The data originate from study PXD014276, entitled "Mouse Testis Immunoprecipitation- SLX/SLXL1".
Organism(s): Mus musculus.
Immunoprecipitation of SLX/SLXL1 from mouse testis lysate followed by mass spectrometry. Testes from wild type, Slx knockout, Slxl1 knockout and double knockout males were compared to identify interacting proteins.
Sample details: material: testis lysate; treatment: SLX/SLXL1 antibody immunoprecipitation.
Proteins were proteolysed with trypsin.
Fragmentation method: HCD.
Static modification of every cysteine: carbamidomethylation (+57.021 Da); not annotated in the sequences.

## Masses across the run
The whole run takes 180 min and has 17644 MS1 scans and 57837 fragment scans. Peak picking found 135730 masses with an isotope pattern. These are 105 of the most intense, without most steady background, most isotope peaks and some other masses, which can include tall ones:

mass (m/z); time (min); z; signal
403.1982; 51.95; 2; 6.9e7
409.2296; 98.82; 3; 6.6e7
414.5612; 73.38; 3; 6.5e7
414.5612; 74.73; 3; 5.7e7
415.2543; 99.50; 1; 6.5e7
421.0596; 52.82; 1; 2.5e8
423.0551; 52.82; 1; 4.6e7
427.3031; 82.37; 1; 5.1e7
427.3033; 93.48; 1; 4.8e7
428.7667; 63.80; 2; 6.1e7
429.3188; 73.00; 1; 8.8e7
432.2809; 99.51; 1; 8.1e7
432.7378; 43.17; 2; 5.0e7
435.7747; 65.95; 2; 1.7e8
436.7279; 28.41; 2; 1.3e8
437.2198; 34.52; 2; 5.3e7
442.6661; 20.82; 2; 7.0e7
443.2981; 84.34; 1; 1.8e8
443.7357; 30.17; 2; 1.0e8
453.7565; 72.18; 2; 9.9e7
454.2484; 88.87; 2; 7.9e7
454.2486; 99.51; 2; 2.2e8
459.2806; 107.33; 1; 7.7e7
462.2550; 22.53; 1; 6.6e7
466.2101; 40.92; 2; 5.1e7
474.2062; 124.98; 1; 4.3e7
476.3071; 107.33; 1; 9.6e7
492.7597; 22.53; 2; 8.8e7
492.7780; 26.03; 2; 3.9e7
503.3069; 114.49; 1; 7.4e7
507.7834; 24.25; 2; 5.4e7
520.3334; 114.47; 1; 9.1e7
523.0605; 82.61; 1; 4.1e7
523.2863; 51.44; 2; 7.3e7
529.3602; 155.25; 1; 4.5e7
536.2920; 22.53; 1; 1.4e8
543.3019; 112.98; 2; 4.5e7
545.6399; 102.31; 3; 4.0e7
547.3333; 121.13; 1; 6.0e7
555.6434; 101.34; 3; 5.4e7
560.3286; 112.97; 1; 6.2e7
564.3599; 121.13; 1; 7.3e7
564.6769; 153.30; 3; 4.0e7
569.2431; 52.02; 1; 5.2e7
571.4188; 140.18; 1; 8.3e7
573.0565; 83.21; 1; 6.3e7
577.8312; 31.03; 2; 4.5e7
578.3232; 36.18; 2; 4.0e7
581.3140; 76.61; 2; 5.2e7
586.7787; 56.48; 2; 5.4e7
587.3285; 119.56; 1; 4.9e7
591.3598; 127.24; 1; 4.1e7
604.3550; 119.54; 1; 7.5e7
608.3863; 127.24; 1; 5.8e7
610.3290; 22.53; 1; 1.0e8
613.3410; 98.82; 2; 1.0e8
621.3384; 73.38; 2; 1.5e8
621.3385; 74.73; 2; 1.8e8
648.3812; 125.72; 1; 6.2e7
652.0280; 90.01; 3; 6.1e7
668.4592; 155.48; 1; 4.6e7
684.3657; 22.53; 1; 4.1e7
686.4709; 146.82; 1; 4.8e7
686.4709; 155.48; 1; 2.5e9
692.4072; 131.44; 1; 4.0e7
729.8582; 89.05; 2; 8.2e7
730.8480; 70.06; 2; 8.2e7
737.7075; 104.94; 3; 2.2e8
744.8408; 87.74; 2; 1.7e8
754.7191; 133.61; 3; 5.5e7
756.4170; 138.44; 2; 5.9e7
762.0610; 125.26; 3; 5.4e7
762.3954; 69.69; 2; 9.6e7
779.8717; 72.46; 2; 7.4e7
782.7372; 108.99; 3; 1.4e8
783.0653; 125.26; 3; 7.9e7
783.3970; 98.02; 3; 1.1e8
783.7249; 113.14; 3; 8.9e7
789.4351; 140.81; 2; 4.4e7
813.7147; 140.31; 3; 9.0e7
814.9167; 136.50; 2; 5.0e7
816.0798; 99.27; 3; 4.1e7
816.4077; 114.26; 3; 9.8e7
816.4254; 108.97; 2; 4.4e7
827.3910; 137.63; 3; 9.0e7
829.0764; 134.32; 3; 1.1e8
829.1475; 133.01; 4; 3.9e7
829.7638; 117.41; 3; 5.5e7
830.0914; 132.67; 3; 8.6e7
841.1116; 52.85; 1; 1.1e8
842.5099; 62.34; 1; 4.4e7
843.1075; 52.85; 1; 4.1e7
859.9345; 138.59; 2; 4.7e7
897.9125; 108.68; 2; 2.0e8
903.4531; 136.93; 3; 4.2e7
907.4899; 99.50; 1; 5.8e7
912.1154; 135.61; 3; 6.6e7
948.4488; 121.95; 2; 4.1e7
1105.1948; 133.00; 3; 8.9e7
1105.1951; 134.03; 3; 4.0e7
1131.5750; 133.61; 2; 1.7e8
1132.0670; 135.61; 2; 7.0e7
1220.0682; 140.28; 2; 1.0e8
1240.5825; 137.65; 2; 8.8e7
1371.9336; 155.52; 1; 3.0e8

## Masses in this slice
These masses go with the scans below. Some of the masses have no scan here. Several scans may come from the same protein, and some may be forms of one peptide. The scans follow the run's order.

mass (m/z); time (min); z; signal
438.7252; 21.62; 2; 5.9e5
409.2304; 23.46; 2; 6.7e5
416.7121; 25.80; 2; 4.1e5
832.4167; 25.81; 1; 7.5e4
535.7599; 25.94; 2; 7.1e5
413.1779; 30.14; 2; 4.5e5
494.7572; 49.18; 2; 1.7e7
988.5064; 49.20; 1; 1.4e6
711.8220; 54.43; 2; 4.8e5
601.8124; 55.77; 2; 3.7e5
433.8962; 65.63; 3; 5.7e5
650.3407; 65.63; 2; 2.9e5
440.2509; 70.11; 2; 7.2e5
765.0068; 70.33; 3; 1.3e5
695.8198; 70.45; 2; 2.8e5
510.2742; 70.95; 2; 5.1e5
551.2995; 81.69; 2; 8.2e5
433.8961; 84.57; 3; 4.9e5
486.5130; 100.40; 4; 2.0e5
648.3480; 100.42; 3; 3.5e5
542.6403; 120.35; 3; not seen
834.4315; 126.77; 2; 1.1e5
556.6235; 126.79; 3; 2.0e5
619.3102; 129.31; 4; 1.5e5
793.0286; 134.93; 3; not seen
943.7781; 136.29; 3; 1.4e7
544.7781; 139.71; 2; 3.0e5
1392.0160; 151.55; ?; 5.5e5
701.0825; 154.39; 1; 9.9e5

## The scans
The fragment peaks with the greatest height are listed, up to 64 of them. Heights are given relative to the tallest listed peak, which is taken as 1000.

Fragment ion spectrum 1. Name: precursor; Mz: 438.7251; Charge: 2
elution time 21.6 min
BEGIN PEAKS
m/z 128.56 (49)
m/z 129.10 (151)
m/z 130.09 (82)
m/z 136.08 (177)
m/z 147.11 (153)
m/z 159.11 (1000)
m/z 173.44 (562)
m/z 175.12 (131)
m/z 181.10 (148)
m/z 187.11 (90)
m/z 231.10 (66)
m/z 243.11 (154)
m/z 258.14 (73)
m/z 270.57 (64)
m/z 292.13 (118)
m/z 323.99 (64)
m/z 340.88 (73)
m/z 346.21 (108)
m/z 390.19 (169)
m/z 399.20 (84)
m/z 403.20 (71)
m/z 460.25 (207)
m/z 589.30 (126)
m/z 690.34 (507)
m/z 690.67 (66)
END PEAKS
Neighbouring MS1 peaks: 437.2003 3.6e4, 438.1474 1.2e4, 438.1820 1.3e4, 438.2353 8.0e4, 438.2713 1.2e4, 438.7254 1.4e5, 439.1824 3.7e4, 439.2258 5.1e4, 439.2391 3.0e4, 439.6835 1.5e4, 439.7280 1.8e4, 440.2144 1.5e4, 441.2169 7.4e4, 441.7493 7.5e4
Proposed peptide: SVTENQAK (almost certain, 99%)
Interpreted peaks: 147.11 y1, 346.21 y3, 460.25 y4, 589.30 y5, 690.34 y6, 187.11 b2, 129.10 y1-H2O, 130.09 y1-NH3, 159.11 a2, 231.10 internal TE, 243.11 internal NQ

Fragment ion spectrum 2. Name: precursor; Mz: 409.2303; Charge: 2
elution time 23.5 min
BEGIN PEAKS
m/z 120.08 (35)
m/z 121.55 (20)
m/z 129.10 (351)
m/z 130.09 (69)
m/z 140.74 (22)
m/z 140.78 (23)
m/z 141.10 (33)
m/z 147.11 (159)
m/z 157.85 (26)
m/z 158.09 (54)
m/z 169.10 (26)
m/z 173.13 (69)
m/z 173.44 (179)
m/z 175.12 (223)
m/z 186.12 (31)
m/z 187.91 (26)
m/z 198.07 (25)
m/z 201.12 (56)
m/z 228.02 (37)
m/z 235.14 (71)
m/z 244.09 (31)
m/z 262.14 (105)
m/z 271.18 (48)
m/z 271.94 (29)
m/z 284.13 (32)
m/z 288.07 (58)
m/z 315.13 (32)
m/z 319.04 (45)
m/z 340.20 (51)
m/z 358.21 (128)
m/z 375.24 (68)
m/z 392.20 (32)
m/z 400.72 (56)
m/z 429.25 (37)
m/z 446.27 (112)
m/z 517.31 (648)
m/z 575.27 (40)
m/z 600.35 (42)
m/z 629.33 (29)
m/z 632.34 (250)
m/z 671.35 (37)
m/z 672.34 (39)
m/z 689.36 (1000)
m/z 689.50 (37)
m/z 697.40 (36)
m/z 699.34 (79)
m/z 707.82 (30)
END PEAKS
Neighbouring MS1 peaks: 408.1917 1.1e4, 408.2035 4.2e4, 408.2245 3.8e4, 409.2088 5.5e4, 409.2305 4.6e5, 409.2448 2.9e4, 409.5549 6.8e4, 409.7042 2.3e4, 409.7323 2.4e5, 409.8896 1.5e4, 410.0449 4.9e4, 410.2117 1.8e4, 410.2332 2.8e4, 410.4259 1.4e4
Proposed peptide: KGDAASLR (almost certain, 99%)
Interpreted peaks: 175.12 y1, 375.24 y3, 446.27 y4, 517.31 y5, 632.34 y6, 689.36 y7, 186.12 b2, 158.09 y1-NH3, 271.18 y2-NH3, 358.21 y3-NH3, 429.25 y4-NH3, 671.35 y7-H2O, 169.10 b2-NH3, 284.13 b3-NH3, 400.72 p-NH3++, 173.13 internal SL-CO, 201.12 internal SL, 244.09 internal GDA, 315.13 internal GDAA

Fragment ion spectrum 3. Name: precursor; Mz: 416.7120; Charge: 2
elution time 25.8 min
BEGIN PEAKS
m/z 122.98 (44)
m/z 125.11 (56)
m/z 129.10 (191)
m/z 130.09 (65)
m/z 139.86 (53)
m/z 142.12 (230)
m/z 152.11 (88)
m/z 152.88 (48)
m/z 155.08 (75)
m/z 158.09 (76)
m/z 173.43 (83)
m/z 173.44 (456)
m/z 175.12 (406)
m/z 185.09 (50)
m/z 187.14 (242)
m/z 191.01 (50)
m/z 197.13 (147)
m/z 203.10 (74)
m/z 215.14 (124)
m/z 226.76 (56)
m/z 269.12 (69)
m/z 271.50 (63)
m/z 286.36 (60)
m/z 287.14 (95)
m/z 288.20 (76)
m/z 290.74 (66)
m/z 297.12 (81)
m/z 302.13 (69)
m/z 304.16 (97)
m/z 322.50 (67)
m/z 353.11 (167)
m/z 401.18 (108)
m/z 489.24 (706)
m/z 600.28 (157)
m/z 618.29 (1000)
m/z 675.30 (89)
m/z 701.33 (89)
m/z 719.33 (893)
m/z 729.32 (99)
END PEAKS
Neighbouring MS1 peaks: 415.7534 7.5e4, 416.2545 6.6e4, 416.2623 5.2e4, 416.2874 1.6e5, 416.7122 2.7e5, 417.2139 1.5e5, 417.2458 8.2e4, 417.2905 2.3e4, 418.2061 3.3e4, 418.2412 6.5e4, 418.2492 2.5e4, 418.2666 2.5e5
Proposed peptide: LTEANER (almost certain, 99%)
Interpreted peaks: 175.12 y1, 304.16 y2, 489.24 y4, 618.29 y5, 719.33 y6, 215.14 b2, 158.09 y1-NH3, 287.14 y2-NH3, 401.18 y3-NH3, 600.28 y5-H2O, 701.33 y6-H2O, 197.13 b2-H2O, 187.14 a2

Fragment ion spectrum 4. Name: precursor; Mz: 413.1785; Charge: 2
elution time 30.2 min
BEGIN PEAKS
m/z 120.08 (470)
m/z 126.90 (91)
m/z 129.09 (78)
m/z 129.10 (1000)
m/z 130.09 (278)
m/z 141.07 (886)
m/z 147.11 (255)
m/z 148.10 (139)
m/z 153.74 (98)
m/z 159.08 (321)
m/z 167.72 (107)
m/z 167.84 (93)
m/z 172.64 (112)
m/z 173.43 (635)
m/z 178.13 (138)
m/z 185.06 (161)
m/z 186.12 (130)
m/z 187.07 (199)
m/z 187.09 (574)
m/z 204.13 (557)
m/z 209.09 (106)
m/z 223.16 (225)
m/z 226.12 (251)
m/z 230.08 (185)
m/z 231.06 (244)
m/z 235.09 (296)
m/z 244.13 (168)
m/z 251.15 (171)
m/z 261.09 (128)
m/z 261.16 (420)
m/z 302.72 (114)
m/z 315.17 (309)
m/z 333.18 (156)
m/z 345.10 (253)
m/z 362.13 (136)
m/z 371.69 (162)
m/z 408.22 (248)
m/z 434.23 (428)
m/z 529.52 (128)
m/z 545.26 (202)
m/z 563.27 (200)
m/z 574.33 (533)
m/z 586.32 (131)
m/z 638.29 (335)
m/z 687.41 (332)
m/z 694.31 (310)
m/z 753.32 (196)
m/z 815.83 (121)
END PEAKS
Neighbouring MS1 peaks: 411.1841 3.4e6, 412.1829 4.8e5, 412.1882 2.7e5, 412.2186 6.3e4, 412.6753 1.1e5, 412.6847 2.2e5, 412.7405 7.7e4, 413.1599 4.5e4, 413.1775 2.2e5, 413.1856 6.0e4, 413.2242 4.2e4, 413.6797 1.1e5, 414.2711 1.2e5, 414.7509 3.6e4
Proposed peptide: MMETEGK (almost certain, 99%)
Interpreted peaks: 147.11 y1, 204.13 y2, 333.18 y3, 434.23 y4, 563.27 y5, 694.31 y6, 129.10 y1-H2O, 130.09 y1-NH3, 186.12 y2-H2O, 315.17 y3-H2O, 545.26 y5-H2O, 235.09 a2

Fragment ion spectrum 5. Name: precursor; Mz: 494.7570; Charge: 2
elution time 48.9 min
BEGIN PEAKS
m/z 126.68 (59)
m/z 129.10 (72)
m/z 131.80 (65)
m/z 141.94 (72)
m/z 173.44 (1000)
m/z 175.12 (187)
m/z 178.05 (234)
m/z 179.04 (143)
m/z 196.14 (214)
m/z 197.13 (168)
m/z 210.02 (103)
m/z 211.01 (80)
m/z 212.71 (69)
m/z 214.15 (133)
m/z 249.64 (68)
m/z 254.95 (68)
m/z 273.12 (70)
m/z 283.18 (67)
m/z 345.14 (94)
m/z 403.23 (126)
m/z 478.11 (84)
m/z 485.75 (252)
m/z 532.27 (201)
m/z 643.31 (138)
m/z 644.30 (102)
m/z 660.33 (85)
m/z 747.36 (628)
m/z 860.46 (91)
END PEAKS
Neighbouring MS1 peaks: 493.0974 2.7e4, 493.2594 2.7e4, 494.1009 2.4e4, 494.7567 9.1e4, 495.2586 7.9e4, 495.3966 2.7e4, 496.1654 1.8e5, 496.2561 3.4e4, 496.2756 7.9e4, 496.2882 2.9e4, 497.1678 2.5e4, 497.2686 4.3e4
Proposed peptide: QLSQELDR (almost certain, 99%)
Interpreted peaks: 175.12 y1, 403.23 y3, 532.27 y4, 660.33 y5, 747.36 y6, 860.46 y7, 273.12 y2-NH3, 643.31 y5-NH3, 214.15 a2, 485.75 p-H2O++, 345.14 internal SQE

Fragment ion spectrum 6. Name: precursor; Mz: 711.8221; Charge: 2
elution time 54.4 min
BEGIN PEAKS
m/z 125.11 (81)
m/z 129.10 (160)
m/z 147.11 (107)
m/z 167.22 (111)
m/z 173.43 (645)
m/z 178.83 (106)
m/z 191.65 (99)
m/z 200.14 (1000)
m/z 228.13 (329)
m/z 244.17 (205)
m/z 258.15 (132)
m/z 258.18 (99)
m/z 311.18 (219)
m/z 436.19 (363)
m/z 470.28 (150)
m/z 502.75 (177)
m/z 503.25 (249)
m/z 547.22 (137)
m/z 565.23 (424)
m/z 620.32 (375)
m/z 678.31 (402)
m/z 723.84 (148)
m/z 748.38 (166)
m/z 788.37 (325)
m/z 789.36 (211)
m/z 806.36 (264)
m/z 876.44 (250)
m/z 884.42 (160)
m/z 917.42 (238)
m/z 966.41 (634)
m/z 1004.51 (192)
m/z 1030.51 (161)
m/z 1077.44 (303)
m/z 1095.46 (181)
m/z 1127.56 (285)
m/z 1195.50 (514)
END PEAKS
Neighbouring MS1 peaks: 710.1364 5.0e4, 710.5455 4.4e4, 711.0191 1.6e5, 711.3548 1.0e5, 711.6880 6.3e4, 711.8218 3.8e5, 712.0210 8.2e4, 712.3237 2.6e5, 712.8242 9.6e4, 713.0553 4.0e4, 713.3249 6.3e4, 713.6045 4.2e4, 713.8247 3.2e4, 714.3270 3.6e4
Proposed peptide: NLTQCQLECEK (almost certain, 99%)
Interpreted peaks: 147.11 y1, 436.19 y3, 565.23 y4, 678.31 y5, 806.36 y6, 966.41 y7, 1195.50 y9, 228.13 b2, 129.10 y1-H2O, 258.15 y2-H2O, 547.22 y4-H2O, 788.37 y6-H2O, 1077.44 y8-NH3, 311.18 b3-H2O, 200.14 a2

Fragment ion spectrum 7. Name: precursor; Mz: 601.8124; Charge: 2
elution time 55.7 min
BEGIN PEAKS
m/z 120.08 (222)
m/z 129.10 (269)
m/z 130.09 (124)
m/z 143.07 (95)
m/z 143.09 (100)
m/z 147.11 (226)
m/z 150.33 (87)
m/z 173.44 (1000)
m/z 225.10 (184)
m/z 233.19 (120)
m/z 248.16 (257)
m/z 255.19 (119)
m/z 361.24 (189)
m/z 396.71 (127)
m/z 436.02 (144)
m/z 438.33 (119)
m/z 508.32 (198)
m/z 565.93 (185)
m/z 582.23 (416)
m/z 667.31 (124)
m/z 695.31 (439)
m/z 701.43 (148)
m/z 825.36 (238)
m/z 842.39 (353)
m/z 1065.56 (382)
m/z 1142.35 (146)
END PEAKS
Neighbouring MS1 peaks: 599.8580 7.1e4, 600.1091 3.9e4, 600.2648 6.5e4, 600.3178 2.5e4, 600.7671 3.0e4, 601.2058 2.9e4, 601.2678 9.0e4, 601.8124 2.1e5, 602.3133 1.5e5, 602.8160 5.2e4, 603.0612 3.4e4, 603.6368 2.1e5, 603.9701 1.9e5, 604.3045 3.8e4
Proposed peptide: HSENNLFLTK (almost certain, 99%)
Interpreted peaks: 147.11 y1, 248.16 y2, 361.24 y3, 508.32 y4, 1065.56 y9, 225.10 b2, 582.23 b5, 695.31 b6, 842.39 b7, 129.10 y1-H2O, 130.09 y1-NH3, 825.36 b7-NH3, 120.08 immonium F

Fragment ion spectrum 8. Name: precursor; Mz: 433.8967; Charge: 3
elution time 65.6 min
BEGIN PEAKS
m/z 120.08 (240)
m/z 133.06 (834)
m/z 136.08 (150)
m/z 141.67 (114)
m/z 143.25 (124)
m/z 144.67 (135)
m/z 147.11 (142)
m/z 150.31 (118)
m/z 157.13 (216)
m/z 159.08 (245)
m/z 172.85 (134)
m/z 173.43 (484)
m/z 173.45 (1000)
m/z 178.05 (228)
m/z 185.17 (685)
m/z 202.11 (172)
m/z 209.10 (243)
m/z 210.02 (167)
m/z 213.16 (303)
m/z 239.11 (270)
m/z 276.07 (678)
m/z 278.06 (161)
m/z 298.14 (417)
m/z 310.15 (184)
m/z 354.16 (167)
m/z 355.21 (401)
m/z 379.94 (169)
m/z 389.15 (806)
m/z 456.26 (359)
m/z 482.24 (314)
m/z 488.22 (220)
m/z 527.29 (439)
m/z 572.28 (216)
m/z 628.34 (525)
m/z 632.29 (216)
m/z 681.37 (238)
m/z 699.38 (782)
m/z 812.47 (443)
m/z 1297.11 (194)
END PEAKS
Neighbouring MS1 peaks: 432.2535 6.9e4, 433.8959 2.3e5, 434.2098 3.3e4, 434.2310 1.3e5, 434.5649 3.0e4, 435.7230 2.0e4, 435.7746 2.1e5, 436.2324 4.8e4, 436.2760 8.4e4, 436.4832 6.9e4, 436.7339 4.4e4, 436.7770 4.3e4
Proposed peptide: DCLVLATATHAK (almost certain, 99%)
Interpreted peaks: 147.11 y1, 355.21 y3, 456.26 y4, 527.29 y5, 628.34 y6, 699.38 y7, 812.47 y8, 276.07 b2, 389.15 b3, 488.22 b4, 681.37 y7-H2O, 310.15 internal ATH

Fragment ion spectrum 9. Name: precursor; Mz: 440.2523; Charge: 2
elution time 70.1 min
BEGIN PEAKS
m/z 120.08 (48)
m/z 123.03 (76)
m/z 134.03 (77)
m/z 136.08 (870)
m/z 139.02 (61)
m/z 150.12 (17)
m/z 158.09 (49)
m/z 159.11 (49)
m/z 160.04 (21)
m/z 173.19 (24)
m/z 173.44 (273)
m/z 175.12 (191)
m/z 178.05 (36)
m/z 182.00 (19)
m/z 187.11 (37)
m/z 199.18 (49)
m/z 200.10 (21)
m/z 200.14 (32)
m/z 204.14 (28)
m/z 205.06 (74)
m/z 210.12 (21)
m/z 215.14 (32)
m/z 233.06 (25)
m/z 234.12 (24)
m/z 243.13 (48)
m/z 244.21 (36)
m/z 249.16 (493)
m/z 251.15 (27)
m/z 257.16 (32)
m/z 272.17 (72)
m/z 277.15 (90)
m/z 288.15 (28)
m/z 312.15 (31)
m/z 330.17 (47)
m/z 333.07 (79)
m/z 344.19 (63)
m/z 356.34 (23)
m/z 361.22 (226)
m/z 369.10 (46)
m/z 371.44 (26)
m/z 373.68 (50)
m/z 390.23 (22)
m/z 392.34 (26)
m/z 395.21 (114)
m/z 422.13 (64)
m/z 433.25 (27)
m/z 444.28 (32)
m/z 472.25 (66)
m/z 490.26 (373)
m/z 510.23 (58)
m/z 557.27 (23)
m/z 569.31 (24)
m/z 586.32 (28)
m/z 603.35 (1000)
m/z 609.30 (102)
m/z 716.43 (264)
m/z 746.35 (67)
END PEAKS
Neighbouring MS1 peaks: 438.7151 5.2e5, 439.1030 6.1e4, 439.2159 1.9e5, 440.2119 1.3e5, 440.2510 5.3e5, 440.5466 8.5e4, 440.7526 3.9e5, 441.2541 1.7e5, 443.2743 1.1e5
Proposed peptide: YLIESVR (almost certain, 99%)
Interpreted peaks: 175.12 y1, 361.22 y3, 490.26 y4, 603.35 y5, 716.43 y6, 277.15 b2, 158.09 y1-NH3, 257.16 y2-NH3, 344.19 y3-NH3, 472.25 y4-H2O, 586.32 y5-NH3, 249.16 a2, 159.11 internal SV-CO, 187.11 internal SV, 215.14 internal IE-CO, 243.13 internal IE, 312.15 internal IES-H2O, 330.17 internal IES, 136.08 immonium Y

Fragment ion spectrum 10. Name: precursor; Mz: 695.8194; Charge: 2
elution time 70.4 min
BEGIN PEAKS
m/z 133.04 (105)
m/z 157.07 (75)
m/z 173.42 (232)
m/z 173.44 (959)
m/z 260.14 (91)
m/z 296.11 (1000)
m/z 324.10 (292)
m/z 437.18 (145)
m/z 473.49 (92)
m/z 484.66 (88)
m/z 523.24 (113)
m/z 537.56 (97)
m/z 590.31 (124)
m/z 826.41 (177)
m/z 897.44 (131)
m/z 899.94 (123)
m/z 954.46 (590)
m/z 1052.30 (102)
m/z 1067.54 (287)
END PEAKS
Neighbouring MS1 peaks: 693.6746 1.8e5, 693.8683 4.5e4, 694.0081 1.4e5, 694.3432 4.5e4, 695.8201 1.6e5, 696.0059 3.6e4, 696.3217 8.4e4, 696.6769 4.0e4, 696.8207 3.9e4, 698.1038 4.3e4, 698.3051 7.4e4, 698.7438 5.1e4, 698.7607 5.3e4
Proposed peptide: CYLGATSAYDAAK (highly likely, 90%)
Interpreted peaks: 826.41 y8, 897.44 y9, 954.46 y10, 1067.54 y11, 324.10 b2, 437.18 b3, 133.04 a1, 296.11 a2

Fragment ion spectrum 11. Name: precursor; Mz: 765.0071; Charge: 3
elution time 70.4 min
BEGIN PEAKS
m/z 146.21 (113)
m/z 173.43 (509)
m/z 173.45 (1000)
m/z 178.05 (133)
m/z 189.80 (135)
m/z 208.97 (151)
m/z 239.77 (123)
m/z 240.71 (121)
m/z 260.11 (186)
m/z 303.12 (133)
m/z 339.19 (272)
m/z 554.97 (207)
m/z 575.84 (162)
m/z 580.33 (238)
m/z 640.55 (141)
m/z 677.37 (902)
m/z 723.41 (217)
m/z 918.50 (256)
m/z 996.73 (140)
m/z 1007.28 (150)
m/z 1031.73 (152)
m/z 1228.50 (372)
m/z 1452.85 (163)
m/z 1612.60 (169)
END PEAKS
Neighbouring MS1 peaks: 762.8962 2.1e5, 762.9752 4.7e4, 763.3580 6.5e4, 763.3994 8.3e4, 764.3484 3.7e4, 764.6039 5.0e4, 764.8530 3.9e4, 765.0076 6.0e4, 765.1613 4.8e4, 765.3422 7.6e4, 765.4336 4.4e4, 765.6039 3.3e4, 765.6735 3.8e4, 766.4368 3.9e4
Proposed peptide: [Gln->pyro-Glu]-QSKPEDSASAEDMEQPPGPGPR (about even, 60%); or other (about even, 40%)
Interpreted peaks: 580.33 y6, 677.37 y7, 339.19 y7++, 1228.50 b12

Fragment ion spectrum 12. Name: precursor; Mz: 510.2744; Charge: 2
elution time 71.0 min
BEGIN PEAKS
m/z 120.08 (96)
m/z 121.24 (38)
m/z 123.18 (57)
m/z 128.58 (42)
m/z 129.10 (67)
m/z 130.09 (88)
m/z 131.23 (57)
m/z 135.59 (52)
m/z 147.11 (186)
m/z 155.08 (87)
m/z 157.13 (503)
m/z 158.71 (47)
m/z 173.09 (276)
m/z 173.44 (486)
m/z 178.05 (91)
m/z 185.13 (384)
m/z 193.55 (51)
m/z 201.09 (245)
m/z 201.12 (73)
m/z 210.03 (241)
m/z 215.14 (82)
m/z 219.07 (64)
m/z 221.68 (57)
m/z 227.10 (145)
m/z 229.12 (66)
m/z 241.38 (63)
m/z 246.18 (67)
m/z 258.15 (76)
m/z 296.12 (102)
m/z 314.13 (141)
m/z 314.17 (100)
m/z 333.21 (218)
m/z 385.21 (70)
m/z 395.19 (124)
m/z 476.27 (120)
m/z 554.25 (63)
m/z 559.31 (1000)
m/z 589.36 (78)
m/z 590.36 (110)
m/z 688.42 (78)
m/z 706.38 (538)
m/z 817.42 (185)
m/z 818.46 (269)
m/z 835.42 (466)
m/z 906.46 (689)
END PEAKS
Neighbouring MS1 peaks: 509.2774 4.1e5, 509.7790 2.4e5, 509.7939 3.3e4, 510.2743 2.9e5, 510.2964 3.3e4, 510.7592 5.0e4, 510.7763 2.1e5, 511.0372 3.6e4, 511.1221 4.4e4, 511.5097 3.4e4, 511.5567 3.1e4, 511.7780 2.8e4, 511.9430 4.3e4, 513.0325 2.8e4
Proposed peptide: IAEFPESVK (almost certain, 99%)
Interpreted peaks: 147.11 y1, 246.18 y2, 333.21 y3, 559.31 y5, 706.38 y6, 835.42 y7, 906.46 y8, 185.13 b2, 314.17 b3, 129.10 y1-H2O, 130.09 y1-NH3, 817.42 y7-H2O, 157.13 a2, 173.09 internal AE-CO, 201.09 internal AE, 227.10 internal PE, 296.12 internal PES-H2O, 314.13 internal PES, 120.08 immonium F

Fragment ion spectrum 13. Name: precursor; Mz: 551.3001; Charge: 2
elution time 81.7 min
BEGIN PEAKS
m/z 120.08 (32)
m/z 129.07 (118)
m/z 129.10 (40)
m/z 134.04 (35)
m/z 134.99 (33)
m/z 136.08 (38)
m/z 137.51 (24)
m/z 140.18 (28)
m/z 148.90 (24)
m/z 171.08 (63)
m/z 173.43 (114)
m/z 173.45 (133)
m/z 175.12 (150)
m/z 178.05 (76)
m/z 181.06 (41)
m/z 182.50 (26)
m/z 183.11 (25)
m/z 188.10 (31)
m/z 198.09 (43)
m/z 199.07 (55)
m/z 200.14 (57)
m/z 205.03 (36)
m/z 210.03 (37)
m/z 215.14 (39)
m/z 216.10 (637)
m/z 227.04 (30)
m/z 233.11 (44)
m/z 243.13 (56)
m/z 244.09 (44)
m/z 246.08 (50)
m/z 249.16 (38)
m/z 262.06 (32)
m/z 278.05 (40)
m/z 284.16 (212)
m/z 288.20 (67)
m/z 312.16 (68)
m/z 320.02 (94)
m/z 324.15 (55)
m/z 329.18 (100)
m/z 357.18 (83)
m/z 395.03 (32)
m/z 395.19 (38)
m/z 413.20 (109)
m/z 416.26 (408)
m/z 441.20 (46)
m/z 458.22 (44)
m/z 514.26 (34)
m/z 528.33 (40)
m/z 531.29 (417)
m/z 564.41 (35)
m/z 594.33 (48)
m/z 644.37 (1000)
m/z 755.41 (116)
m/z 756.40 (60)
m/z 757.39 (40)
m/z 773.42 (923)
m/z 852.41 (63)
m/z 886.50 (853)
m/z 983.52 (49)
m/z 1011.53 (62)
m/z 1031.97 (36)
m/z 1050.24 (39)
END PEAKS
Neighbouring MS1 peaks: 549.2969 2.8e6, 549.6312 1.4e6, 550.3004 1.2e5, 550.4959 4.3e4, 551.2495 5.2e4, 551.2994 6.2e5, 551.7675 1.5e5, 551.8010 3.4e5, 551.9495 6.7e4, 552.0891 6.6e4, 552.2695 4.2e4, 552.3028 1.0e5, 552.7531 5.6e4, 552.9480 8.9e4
Proposed peptide: TNLEIDQLR (almost certain, 99%)
Interpreted peaks: 175.12 y1, 288.20 y2, 416.26 y3, 531.29 y4, 644.37 y5, 773.42 y6, 886.50 y7, 216.10 b2, 329.18 b3, 458.22 b4, 514.26 y4-NH3, 755.41 y6-H2O, 983.52 y8-NH3, 198.09 b2-H2O, 199.07 b2-NH3, 312.16 b3-NH3, 441.20 b4-NH3, 188.10 a2, 243.13 internal LE, 244.09 internal DQ, 357.18 internal NLE

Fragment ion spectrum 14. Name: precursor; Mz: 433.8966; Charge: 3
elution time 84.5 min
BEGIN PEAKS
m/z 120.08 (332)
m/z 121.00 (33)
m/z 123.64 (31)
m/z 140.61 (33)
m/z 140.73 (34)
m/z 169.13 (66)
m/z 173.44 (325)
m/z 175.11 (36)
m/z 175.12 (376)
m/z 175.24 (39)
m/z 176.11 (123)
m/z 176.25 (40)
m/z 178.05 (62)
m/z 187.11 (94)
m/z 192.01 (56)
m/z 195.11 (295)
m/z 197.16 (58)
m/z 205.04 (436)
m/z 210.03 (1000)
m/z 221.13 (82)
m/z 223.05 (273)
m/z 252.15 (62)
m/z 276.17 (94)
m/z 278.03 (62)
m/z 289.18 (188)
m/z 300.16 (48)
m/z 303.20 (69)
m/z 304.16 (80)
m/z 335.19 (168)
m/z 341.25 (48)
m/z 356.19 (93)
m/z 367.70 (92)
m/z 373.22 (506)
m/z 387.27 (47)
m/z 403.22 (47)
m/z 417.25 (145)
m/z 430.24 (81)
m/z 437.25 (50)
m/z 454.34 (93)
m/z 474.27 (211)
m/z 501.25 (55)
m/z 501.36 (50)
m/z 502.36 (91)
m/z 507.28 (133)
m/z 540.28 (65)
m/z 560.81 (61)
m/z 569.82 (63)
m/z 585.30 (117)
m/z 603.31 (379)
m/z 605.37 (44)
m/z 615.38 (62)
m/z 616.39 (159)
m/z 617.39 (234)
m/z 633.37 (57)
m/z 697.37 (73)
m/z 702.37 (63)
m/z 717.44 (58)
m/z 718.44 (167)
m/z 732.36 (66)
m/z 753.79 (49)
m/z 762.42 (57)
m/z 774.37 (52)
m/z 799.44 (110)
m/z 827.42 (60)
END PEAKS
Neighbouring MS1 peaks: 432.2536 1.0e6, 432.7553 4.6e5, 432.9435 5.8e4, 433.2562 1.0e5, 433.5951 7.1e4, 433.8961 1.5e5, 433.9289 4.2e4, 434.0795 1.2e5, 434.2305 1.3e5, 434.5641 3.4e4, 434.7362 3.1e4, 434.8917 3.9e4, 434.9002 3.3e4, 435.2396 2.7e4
Proposed peptide: no confident match

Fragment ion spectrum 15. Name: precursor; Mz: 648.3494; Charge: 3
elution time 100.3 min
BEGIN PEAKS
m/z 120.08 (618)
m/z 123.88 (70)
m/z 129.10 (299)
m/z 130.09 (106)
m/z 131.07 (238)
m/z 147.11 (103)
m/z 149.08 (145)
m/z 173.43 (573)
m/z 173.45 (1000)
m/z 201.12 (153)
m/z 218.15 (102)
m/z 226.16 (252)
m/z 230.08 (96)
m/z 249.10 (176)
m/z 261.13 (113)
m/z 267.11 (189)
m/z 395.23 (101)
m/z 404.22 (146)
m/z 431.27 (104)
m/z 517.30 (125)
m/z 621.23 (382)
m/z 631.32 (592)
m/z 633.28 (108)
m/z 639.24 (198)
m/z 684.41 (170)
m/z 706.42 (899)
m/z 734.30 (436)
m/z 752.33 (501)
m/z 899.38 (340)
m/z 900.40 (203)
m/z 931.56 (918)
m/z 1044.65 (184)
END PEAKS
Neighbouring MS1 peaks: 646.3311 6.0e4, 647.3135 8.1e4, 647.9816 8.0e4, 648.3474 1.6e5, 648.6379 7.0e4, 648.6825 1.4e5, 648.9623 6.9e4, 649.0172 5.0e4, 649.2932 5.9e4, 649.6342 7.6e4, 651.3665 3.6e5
Proposed peptide: EHEENIFIPKPTLFTK (almost certain, 99%)
Interpreted peaks: 147.11 y1, 395.23 y3, 706.42 y6, 931.56 y8, 1044.65 y9, 267.11 b2, 639.24 b5, 752.33 b6, 899.38 b7, 129.10 y1-H2O, 130.09 y1-NH3, 249.10 b2-H2O, 621.23 b5-H2O, 226.16 internal PK, 684.41 internal PKPTLF, 120.08 immonium F

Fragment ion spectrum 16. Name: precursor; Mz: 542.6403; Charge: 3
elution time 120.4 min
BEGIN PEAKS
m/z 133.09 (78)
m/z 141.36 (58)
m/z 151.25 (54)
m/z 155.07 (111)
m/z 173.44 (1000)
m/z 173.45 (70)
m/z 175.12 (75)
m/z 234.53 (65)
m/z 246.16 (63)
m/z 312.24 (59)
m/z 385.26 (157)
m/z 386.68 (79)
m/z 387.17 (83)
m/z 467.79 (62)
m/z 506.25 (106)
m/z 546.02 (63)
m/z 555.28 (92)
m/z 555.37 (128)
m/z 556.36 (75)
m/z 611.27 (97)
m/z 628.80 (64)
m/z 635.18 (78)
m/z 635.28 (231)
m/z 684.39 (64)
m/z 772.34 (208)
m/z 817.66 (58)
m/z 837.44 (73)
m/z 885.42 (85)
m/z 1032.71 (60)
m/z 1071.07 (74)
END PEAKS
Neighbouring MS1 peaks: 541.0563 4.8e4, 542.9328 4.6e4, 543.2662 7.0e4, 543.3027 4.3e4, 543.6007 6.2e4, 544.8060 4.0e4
Proposed peptide: GVIGTMVVNAEGIPIR (highly likely, 90%)
Interpreted peaks: 175.12 y1, 385.26 y3, 555.37 y5, 684.39 y6

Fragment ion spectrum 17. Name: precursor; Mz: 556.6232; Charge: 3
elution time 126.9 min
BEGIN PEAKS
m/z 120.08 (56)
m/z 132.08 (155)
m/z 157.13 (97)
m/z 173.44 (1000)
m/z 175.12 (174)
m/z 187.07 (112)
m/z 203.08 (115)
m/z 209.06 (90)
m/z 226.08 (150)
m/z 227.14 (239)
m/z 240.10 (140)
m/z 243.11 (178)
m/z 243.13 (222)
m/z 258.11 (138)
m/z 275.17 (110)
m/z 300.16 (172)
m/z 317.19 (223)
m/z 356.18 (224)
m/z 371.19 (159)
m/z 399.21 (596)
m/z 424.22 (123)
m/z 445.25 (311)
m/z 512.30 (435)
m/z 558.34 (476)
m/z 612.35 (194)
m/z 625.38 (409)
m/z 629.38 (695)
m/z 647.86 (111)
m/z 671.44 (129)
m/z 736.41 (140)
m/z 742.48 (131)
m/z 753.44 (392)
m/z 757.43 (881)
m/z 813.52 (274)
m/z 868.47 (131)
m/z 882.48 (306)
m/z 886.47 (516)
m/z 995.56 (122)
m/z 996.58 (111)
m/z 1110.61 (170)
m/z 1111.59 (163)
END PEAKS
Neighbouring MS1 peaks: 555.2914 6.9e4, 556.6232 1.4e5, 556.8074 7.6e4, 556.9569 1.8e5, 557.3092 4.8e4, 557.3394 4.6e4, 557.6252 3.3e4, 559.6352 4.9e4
Proposed peptide: NQMALDLEQLLSHR (almost certain, 99%)
Interpreted peaks: 175.12 y1, 399.21 y3, 512.30 y4, 625.38 y5, 753.44 y6, 882.48 y7, 995.56 y8, 612.35 y10++, 647.86 y11++, 243.11 b2, 736.41 y6-NH3, 226.08 b2-NH3, 300.16 internal ALD, 371.19 internal LEQ

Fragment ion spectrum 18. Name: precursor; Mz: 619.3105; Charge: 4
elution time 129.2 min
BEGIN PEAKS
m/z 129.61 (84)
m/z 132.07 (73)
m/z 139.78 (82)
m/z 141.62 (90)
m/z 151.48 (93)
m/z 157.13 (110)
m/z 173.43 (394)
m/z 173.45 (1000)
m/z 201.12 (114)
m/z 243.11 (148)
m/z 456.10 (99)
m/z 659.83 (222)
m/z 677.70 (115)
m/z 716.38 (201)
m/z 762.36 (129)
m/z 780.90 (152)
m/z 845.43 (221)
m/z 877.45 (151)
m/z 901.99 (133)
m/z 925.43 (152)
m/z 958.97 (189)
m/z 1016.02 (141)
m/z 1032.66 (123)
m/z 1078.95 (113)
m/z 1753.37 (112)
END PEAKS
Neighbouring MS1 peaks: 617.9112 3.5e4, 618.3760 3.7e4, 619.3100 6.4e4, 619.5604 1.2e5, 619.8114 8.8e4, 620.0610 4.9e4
Proposed peptide: NQMALDLEQLLSHREEFAAMK (about even, 60%); or other (about even, 40%)
Interpreted peaks: 659.83 y11++, 716.38 y12++, 958.97 y16++, 243.11 b2

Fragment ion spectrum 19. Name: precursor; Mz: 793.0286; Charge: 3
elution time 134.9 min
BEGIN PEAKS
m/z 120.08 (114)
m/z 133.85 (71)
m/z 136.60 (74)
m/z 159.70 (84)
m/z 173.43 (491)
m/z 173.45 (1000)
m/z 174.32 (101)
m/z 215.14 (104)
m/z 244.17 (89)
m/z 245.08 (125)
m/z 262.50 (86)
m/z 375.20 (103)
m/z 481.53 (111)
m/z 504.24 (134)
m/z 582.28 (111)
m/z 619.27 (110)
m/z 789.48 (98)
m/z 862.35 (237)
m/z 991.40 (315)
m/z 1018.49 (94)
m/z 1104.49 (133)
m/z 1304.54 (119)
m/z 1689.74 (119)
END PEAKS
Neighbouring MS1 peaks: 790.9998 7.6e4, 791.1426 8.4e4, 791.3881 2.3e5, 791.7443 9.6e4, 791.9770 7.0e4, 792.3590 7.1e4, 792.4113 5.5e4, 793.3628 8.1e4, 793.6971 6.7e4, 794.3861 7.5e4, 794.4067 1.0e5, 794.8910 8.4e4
Proposed peptide: ELDEIIMQTAEIENEDEAER (highly likely, 90%)
Interpreted peaks: 375.20 y3, 504.24 y4, 619.27 y5, 862.35 y7, 991.40 y8, 1104.49 y9, 1304.54 y11, 582.28 b5-H2O, 215.14 a2

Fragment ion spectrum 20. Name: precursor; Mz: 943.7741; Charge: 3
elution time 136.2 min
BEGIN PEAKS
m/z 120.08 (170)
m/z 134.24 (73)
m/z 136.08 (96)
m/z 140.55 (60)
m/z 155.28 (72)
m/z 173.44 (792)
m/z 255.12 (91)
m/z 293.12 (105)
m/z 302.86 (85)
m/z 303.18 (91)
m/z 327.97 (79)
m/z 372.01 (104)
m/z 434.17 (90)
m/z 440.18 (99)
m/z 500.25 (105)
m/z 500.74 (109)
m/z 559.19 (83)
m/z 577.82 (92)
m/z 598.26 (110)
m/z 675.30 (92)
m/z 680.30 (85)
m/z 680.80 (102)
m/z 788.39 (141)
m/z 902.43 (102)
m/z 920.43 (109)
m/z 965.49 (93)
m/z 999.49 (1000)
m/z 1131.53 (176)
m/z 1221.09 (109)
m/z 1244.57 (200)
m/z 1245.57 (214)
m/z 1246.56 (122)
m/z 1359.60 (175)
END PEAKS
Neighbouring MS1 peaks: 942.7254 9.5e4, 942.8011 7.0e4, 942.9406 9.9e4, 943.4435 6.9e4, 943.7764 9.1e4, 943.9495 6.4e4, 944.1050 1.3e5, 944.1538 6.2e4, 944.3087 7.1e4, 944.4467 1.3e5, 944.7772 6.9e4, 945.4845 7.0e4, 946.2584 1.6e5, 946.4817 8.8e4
Proposed peptide: not identified

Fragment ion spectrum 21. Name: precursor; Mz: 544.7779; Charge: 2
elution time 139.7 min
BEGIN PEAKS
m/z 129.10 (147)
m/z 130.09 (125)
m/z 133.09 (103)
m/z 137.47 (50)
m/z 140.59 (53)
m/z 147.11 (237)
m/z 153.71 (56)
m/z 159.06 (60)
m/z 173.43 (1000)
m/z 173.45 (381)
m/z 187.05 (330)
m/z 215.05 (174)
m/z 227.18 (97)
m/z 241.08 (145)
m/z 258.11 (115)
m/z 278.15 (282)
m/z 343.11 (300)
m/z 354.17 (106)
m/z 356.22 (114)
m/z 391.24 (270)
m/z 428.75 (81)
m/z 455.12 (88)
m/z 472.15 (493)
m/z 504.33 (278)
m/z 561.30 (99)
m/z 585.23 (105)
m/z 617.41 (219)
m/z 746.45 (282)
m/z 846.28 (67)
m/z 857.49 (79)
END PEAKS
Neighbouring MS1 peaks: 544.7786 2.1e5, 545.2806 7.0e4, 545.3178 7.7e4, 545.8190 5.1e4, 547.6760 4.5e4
Proposed peptide: CAQ[Ammonia-loss]ELLLMK (about even, 55%); or other (about even, 45%)
Interpreted peaks: 147.11 y1, 278.15 y2, 391.24 y3, 504.33 y4, 617.41 y5, 746.45 y6, 857.49 y7, 343.11 b3, 472.15 b4, 585.23 b5, 129.10 y1-H2O, 130.09 y1-NH3, 455.12 b4-NH3, 227.18 internal LL, 241.08 internal Q[Ammonia-loss]E, 356.22 internal ELL

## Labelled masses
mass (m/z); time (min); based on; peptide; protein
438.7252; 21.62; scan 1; SVTENQAK; Pibf1
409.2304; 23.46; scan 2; KGDAASLR; Gemin5
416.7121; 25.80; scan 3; LTEANER; Gemin5
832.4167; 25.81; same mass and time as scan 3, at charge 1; LTEANER; Gemin5
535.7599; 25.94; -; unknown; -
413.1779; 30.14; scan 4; MMETEGK; Gemin5
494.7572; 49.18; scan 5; QLSQELDR; Pibf1
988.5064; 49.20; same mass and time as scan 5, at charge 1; QLSQELDR; Pibf1
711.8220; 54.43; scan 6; NLTQCQLECEK; Pibf1
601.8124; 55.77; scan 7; HSENNLFLTK; Pibf1
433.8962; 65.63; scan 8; DCLVLATATHAK; Gemin5
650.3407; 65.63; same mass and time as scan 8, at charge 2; DCLVLATATHAK; Gemin5
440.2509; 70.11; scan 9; YLIESVR; Pibf1
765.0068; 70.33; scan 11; [Gln->pyro-Glu]-QSKPEDSASAEDMEQPPGPGPR (uncertain); Gemin5, if the peptide is right
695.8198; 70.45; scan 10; CYLGATSAYDAAK; Gemin5
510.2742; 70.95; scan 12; IAEFPESVK; Gemin5
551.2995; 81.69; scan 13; TNLEIDQLR; Pibf1
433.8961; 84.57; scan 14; unknown; -
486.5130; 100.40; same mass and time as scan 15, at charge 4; EHEENIFIPKPTLFTK; Pibf1
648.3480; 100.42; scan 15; EHEENIFIPKPTLFTK; Pibf1
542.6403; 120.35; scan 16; GVIGTMVVNAEGIPIR; Dynlrb2
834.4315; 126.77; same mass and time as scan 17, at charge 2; NQMALDLEQLLSHR; Pibf1
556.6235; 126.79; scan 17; NQMALDLEQLLSHR; Pibf1
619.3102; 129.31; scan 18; NQMALDLEQLLSHREEFAAMK (uncertain); Pibf1, if the peptide is right
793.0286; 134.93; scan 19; ELDEIIMQTAEIENEDEAER; Pibf1
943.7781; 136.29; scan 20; unknown; -
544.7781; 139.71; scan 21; CAQ[Ammonia-loss]ELLLMK (uncertain); Gemin5, if the peptide is right
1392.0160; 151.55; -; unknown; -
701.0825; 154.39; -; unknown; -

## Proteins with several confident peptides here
- Scans 1, 5, 6, 7, 9, 13, 15, 17 and 19: 9 peptides of Progesterone immunomodulatory binding factor 1 (Pibf1, E9Q6K3). These scans cover residues 388-396, 480-490, 536-555, 607-614, 628-634, 669-682, 699-708, 713-720 and 727-742 of its 756 residues. Scan 18 may belong here too.
- Scans 2, 3, 4, 8, 10 and 12: 6 peptides of Gem-associated protein 5 (Gemin5, Q8BX17). These scans cover residues 864-875, 904-910, 1044-1056, 1061-1068 and 1432-1447 of its 1502 residues. Scans 11 and 21 may belong here too.